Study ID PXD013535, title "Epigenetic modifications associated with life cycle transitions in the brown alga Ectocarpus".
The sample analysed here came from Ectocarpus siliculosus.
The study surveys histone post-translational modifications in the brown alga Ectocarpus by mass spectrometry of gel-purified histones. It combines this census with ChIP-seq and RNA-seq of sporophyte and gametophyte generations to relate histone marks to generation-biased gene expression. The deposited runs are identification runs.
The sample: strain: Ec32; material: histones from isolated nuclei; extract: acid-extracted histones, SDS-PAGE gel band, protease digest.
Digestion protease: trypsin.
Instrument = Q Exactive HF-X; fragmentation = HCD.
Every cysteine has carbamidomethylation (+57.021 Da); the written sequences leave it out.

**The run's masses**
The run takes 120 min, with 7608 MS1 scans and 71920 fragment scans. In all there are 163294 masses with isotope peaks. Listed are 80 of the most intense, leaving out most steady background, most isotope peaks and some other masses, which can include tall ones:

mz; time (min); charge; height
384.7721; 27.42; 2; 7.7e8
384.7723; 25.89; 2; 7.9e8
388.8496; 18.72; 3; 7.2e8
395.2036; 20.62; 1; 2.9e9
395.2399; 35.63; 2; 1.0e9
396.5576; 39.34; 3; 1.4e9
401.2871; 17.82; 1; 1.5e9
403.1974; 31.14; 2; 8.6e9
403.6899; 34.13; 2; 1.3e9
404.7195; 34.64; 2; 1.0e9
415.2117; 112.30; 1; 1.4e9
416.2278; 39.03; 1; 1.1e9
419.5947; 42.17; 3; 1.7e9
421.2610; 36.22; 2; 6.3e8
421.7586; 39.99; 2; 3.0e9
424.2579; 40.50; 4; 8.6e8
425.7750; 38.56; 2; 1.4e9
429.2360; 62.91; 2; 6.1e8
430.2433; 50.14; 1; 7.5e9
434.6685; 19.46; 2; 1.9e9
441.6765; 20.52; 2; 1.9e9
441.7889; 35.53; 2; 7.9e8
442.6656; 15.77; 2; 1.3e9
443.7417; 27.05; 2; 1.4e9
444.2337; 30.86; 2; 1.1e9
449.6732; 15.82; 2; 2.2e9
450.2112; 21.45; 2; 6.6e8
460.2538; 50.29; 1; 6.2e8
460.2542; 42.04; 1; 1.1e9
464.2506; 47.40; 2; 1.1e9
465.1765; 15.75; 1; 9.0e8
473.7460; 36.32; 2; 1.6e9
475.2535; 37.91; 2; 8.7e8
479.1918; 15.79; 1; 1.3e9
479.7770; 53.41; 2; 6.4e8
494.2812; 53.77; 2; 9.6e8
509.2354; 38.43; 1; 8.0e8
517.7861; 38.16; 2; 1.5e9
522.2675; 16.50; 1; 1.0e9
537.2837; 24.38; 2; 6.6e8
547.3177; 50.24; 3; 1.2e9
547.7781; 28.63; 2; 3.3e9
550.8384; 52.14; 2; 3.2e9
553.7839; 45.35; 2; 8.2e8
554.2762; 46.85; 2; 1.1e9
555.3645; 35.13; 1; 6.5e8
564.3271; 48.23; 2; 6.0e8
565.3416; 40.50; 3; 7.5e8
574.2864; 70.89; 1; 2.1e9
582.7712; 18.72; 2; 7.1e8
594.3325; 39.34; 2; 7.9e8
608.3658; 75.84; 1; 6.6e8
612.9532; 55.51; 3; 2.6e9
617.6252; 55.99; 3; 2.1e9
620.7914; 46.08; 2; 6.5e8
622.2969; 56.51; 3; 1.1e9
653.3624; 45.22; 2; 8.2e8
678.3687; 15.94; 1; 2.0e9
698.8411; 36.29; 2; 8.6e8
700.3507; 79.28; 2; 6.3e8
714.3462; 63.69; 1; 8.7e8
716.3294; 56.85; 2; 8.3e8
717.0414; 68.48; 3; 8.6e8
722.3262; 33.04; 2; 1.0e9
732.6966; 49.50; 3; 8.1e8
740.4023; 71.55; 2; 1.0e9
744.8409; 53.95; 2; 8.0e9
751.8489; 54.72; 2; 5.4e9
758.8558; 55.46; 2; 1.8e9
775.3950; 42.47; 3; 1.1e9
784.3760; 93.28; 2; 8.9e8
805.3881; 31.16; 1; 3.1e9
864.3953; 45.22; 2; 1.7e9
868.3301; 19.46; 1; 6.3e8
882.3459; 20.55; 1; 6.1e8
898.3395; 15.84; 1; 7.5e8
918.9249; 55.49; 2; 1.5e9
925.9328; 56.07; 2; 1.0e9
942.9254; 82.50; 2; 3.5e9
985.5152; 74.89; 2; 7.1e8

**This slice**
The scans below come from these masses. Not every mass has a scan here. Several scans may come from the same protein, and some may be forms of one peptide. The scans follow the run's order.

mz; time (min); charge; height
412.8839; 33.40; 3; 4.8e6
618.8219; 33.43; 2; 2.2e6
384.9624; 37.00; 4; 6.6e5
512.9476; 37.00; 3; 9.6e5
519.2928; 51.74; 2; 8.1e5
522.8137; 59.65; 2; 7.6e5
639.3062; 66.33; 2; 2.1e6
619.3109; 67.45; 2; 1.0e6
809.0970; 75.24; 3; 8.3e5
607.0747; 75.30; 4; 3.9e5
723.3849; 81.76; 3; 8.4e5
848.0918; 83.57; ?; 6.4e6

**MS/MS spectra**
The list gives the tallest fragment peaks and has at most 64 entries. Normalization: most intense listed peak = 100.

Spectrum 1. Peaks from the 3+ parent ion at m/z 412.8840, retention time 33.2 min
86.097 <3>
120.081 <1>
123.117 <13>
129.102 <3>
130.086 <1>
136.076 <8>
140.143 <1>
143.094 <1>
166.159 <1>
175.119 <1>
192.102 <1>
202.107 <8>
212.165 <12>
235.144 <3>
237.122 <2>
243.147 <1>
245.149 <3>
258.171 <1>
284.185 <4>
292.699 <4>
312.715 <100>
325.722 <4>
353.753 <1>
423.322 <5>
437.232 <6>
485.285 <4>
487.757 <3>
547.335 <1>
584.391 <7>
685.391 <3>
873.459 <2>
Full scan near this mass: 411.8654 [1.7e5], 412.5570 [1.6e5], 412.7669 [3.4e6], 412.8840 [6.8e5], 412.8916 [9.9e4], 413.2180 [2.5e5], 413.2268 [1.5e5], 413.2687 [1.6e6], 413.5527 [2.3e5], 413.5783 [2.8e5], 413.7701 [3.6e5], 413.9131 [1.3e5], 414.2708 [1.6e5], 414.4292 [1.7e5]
Peak assignments:
mz,ion
547.34,y_4
873.46,y_7
437.23,y_7 2+
487.76,y_8 2+
129.10,y_1-H2O
130.09,y_1-NH3
235.14,a_2
120.08,imm F
136.08,imm Y
Top candidate: VYTPNDRFPK, probability 90%
Source protein: NAD(P)H-Nitrate reductase (Nia, D8LQI2)

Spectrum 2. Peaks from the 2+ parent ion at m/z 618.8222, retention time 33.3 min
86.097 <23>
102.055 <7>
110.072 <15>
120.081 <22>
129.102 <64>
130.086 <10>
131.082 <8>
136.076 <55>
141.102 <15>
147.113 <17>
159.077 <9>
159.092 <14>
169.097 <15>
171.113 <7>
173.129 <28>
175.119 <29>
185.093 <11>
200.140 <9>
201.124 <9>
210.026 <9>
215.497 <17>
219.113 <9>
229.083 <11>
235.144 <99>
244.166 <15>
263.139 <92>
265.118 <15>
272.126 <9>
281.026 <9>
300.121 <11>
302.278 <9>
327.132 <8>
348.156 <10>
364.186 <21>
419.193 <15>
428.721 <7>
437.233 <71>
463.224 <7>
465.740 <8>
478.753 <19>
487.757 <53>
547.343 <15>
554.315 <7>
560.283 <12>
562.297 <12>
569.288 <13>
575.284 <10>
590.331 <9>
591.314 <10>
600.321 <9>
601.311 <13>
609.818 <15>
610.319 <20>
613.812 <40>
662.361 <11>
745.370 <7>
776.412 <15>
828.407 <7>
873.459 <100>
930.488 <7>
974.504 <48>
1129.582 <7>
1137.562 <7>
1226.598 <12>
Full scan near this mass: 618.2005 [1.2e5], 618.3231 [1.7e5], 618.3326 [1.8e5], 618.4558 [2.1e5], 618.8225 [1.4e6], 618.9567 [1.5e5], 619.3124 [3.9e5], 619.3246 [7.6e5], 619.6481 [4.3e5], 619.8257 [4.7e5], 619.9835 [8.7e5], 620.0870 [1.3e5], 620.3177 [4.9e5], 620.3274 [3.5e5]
Same neutral mass as scan 1, at another charge and at about the same time. Recurring here: scan 1's y_7, y_7 2+ and y_8 2+.
Peak assignments:
mz,ion
147.11,y_1
244.17,y_2
662.36,y_5
776.41,y_6
873.46,y_7
437.23,y_7 2+
974.50,y_8
487.76,y_8 2+
1137.56,y_9
569.29,y_9 2+
263.14,b_2
364.19,b_3
575.28,b_5
129.10,y_1-H2O
130.09,y_1-NH3
428.72,y_7-NH3 2+
478.75,y_8-H2O 2+
560.28,y_9-H2O 2+
828.41,b_7-H2O
235.14,a_2
609.82,precursor-H2O 2+
265.12,internal YT
327.13,internal PND
120.08,imm F
136.08,imm Y
610.32,precursor-H2O 2+ isotope
Top candidate: VYTPNDRFPK, probability 99%
Source protein: NAD(P)H-Nitrate reductase (Nia, D8LQI2)

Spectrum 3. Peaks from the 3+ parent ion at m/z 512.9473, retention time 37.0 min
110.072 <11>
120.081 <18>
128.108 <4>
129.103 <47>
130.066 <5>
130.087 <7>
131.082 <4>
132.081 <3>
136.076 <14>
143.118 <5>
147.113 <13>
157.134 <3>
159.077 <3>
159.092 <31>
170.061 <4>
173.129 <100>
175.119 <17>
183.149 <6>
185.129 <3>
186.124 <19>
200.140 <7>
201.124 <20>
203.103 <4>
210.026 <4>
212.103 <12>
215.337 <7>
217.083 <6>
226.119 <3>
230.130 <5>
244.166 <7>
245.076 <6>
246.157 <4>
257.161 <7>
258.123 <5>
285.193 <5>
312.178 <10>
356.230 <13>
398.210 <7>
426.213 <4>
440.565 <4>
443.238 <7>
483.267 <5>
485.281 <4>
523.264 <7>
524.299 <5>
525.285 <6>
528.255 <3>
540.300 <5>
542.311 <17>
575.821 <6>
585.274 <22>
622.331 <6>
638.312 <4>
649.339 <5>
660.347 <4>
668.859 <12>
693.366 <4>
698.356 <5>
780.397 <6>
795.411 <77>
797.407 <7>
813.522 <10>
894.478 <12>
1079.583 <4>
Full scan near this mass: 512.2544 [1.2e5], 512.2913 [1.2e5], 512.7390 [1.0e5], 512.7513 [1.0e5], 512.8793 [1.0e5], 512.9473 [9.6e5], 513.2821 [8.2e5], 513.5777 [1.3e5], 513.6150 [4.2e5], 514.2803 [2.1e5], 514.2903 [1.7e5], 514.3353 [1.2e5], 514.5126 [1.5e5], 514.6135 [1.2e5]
Peak assignments:
mz,ion
175.12,y_1
312.18,y_2
528.26,y_4
585.27,y_5
698.36,y_6
795.41,y_7
398.21,y_7 2+
894.48,y_8
1079.58,y_10
540.30,y_10 2+
575.82,y_11 2+
668.86,y_12 2+
201.12,b_2
660.35,y_12-NH3 2+
173.13,a_2
186.12,internal GK
217.08,internal SE
230.13,internal WA-CO
257.16,internal AGK
258.12,internal WA
285.19,internal GKV
356.23,internal AGKV
443.24,internal WAGK
110.07,imm H
159.09,imm W
Top candidate: TVWAGKVPIGSEHR, probability 99%
Source protein: 4-hydroxy-3-methylbut-2-en-1-yl diphosphate synthase (ferredoxin), chloroplastic (HDS, D7FRY5)

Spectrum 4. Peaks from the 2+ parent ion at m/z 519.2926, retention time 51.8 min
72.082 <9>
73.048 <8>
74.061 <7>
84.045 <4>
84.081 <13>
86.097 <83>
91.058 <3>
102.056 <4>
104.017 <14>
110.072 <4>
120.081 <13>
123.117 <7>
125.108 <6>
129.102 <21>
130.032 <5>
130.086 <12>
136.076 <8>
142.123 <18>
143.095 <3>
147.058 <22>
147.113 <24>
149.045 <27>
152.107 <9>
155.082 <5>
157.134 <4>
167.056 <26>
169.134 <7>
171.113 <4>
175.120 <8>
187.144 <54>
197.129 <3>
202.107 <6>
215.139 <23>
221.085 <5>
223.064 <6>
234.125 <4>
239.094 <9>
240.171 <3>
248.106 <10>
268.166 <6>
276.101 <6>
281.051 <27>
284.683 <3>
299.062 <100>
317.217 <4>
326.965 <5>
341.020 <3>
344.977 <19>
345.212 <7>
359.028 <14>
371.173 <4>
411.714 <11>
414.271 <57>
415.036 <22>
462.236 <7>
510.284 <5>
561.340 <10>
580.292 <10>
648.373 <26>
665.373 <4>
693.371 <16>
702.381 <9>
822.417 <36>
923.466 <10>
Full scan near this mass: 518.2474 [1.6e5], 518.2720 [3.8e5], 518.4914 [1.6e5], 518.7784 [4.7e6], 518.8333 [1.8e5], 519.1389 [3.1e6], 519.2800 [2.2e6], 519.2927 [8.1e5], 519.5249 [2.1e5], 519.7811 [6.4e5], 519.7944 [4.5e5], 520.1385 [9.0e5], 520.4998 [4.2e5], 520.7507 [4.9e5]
Peak assignments: none
Top candidate: no reliable match

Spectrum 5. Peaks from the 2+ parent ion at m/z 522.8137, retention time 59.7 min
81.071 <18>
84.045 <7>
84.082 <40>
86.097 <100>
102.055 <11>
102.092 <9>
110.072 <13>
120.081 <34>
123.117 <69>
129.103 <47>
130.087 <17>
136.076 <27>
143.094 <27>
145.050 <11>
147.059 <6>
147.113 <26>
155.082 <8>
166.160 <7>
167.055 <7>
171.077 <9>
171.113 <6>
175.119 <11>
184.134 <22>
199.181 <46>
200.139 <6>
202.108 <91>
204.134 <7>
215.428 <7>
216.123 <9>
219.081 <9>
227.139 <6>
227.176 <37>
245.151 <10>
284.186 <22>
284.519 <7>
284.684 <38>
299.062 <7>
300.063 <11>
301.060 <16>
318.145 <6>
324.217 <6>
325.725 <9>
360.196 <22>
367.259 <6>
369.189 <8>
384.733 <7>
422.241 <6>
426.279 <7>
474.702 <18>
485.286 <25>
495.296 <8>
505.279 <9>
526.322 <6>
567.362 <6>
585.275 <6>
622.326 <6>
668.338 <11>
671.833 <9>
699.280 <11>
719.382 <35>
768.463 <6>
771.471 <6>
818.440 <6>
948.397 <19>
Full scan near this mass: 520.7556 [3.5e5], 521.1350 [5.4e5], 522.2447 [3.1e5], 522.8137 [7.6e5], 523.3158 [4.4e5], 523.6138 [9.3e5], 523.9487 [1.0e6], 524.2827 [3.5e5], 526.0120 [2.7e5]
Peak assignments:
mz,ion
175.12,y_1
622.33,y_6
719.38,y_7
360.20,y_7 2+
818.44,y_8
227.18,b_2
199.18,a_2
318.15,internal PGY
86.10,imm L/I
136.08,imm Y
Top candidate: LIVPGYIGGR, probability 90%
Source protein: NAD(P)H-Nitrate reductase (Nia, D8LQI2)

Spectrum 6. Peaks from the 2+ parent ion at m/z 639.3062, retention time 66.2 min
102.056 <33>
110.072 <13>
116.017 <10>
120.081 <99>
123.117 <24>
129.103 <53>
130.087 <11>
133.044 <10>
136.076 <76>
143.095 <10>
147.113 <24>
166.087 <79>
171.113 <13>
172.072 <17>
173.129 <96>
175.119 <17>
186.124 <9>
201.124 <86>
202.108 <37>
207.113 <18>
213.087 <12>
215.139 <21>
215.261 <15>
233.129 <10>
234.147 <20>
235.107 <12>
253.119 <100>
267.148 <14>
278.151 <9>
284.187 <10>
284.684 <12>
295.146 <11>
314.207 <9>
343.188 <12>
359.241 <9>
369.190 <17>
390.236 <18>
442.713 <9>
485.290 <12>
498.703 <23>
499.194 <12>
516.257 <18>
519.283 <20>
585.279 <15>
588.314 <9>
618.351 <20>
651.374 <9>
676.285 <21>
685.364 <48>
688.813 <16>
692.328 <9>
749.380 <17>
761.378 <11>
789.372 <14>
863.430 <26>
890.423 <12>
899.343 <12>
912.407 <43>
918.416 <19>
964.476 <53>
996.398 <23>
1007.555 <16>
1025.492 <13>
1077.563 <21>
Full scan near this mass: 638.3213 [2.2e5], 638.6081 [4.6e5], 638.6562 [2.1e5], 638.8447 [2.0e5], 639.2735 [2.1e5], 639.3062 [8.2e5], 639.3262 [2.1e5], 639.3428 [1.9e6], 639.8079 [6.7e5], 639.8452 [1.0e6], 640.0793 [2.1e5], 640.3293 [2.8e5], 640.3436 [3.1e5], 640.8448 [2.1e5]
Peak assignments:
mz,ion
166.09,y_1
253.12,y_2
171.11,b_2
912.41,b_8
1025.49,b_9
235.11,y_2-H2O
120.08,imm F
136.08,imm Y
Top candidate: IGYGKDDYISF, probability 80%
Source protein: NAD(P)H-Nitrate reductase (Nia, D8LQI2), if the peptide is right

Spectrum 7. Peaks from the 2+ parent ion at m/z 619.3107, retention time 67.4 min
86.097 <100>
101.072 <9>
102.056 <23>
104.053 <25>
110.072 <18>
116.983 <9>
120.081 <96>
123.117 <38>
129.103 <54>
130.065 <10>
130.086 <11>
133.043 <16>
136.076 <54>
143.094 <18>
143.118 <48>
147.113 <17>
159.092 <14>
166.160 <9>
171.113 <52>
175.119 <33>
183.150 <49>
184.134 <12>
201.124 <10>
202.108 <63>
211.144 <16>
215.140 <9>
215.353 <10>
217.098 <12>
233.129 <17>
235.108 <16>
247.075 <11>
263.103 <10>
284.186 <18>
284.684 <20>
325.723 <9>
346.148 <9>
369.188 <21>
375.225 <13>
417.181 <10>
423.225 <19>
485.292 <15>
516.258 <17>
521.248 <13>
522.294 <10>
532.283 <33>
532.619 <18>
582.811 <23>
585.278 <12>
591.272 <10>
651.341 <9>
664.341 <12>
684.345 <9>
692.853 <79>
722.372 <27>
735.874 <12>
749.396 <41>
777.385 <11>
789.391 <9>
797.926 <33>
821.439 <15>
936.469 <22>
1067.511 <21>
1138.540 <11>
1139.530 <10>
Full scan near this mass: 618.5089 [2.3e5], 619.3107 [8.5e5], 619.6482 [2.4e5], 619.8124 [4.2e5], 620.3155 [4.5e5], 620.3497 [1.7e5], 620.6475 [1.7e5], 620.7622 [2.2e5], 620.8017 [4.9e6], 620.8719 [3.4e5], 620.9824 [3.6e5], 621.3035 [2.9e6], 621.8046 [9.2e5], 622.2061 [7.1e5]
Peak assignments:
mz,ion
147.11,y_1
423.23,y_3
522.29,y_4
651.34,y_5
722.37,y_6
821.44,y_7
936.47,y_8
1067.51,y_9
1138.54,y_10
171.11,b_2
417.18,b_4
129.10,y_1-H2O
130.09,y_1-NH3
143.12,a_2
102.06,imm E
104.05,imm M
120.08,imm F
Top candidate: VAMDVAEVFEK, probability 99%
Source protein: 4-hydroxy-3-methylbut-2-en-1-yl diphosphate synthase (ferredoxin), chloroplastic (HDS, D7FRY5)

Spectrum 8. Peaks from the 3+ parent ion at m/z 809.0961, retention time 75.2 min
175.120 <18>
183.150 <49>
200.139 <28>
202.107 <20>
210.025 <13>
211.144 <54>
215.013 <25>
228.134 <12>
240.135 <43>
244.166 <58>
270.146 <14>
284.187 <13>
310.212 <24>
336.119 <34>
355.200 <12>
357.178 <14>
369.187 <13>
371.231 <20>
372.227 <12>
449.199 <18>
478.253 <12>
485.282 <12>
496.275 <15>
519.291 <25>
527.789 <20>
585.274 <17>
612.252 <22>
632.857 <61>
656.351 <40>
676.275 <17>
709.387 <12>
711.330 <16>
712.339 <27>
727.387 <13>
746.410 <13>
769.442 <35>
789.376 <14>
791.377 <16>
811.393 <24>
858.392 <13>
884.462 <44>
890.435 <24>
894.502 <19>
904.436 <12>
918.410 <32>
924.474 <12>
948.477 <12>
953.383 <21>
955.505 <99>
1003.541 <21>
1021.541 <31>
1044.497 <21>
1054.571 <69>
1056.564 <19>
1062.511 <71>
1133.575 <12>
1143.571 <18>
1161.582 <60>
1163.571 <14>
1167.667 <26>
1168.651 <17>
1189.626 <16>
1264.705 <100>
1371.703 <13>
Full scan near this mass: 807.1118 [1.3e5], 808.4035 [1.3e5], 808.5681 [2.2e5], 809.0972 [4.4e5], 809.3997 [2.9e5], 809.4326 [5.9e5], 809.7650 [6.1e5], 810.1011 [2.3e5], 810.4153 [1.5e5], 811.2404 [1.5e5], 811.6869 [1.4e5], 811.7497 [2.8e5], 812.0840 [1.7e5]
Peak assignments:
mz,ion
244.17,y_2
372.23,y_3
519.29,y_4
656.35,y_5
769.44,y_6
884.46,y_7
955.51,y_8
478.25,y_8 2+
1054.57,y_9
527.79,y_9 2+
1167.67,y_10
1264.71,y_11
632.86,y_11 2+
371.23,b_3
727.39,b_6
1062.51,b_9
1161.58,b_10
1371.70,b_12
355.20,y_3-NH3
240.14,b_2-H2O
709.39,b_6-H2O
1044.50,b_9-H2O
1143.57,b_10-H2O
183.15,internal PL-CO
200.14,internal LN-CO
211.14,internal PL
228.13,internal LN
310.21,internal VPL
336.12,internal GYD
357.18,internal LNE
496.28,internal PLVAD
Top candidate: EKLNELGYDVPLVADIHFQPK, probability 99%
Source protein: 4-hydroxy-3-methylbut-2-en-1-yl diphosphate synthase (ferredoxin), chloroplastic (HDS, D7FRY5)

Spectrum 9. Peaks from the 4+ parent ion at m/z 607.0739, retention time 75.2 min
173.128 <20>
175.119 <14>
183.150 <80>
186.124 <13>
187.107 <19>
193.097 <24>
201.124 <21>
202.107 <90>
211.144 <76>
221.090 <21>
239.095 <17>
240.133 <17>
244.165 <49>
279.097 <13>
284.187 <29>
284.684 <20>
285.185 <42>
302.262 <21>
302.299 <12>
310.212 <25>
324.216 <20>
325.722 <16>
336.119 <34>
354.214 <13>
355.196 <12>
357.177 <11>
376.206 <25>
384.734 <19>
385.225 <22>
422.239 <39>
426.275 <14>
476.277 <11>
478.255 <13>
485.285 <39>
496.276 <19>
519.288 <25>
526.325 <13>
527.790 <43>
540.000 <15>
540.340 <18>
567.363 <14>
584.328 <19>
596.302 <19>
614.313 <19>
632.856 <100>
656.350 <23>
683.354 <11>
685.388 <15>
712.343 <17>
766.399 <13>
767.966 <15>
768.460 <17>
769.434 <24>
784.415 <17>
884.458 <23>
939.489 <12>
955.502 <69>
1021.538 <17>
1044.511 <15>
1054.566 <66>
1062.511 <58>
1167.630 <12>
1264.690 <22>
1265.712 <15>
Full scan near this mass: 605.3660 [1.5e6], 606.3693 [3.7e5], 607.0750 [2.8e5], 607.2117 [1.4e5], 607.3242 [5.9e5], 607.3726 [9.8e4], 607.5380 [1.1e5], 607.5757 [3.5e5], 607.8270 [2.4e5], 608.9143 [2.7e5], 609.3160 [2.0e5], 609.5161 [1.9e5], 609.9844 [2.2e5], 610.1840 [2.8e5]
The same neutral mass as scan 8, in a different charge state and at about the same time. Shared peaks include that scan's y_6, y_7, y_8, y_8 2+, y_9, y_9 2+, y_11 and y_11 2+.
Peak assignments:
mz,ion
244.17,y_2
519.29,y_4
656.35,y_5
769.43,y_6
385.23,y_6 2+
884.46,y_7
955.50,y_8
478.26,y_8 2+
1054.57,y_9
527.79,y_9 2+
1167.63,y_10
584.33,y_10 2+
1264.69,y_11
632.86,y_11 2+
422.24,y_11 3+
614.31,b_5
784.42,b_7
1062.51,b_9
354.21,y_3-H2O
355.20,y_3-NH3
240.13,b_2-H2O
596.30,b_5-H2O
766.40,b_7-H2O
1044.51,b_9-H2O
183.15,internal PL-CO
193.10,internal GY-CO
211.14,internal PL
221.09,internal GY
279.10,internal YD
310.21,internal VPL
336.12,internal GYD
357.18,internal LNE
496.28,internal PLVAD
Top candidate: EKLNELGYDVPLVADIHFQPK, probability 99%
Source protein: 4-hydroxy-3-methylbut-2-en-1-yl diphosphate synthase (ferredoxin), chloroplastic (HDS, D7FRY5)

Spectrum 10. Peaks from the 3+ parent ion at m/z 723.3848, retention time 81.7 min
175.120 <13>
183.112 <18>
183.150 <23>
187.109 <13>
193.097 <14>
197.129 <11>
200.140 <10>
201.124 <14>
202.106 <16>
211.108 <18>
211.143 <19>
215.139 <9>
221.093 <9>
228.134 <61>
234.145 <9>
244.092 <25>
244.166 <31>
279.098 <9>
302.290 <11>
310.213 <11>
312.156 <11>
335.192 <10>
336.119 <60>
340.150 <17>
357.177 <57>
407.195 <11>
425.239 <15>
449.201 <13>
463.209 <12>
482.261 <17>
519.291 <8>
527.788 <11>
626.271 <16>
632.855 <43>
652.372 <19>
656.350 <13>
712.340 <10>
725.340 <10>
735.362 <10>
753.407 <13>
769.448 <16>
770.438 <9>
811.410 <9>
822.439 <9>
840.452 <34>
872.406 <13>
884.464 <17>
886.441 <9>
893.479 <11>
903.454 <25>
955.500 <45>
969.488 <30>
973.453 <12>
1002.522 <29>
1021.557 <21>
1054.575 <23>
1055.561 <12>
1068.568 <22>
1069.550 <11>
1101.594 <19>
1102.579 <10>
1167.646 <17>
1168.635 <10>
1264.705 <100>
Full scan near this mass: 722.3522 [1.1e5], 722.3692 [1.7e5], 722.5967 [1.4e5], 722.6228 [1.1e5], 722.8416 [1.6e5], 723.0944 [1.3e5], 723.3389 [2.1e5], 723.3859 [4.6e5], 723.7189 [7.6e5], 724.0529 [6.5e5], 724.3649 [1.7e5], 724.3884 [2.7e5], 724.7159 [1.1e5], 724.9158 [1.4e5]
Compared with scan 8, this peptide measures about 257.13 Da lighter. Shared peaks include scan 8's y_5, y_7, y_8, y_9, y_9 2+, y_10, y_11 and y_11 2+.
Peak assignments:
mz,ion
244.17,y_2
519.29,y_4
656.35,y_5
884.46,y_7
955.50,y_8
1054.58,y_9
527.79,y_9 2+
1167.65,y_10
1264.71,y_11
632.86,y_11 2+
228.13,b_2
357.18,b_3
211.11,b_2-NH3
340.15,b_3-NH3
1002.52,b_18-H2O 2+
200.14,a_2
183.15,internal PL-CO
193.10,internal GY-CO
197.13,internal VP
211.14,internal PL
221.09,internal GY
244.09,internal NE
279.10,internal YD
310.21,internal VPL
312.16,internal DVP
336.12,internal GYD
425.24,internal DVPL
449.20,internal LGYD
Top candidate: LNELGYDVPLVADIHFQPK, probability 99%
Source protein: 4-hydroxy-3-methylbut-2-en-1-yl diphosphate synthase (ferredoxin), chloroplastic (HDS, D7FRY5)

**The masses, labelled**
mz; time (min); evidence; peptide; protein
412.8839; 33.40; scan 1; VYTPNDRFPK; Nia
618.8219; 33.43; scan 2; VYTPNDRFPK; Nia
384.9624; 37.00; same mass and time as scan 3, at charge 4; TVWAGKVPIGSEHR; HDS
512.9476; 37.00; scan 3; TVWAGKVPIGSEHR; HDS
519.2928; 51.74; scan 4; unknown; -
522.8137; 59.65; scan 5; LIVPGYIGGR; Nia
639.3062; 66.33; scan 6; IGYGKDDYISF (uncertain); Nia, if the peptide is right
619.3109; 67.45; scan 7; VAMDVAEVFEK; HDS
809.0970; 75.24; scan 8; EKLNELGYDVPLVADIHFQPK; HDS
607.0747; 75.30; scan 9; EKLNELGYDVPLVADIHFQPK; HDS
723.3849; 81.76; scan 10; LNELGYDVPLVADIHFQPK; HDS
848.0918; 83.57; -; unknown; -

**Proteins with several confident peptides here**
- Scans 1, 2 and 5: 2 peptides of NAD(P)H-Nitrate reductase (Nia, D8LQI2). These scans cover residues 245-254 and 646-655 of its 827 residues. Scan 6 may belong here too.
- Scans 3, 7, 8, 9 and 10: 4 peptides of 4-hydroxy-3-methylbut-2-en-1-yl diphosphate synthase (ferredoxin), chloroplastic (HDS, D7FRY5). These scans cover residues 34-47 and 97-128 of its 695 residues.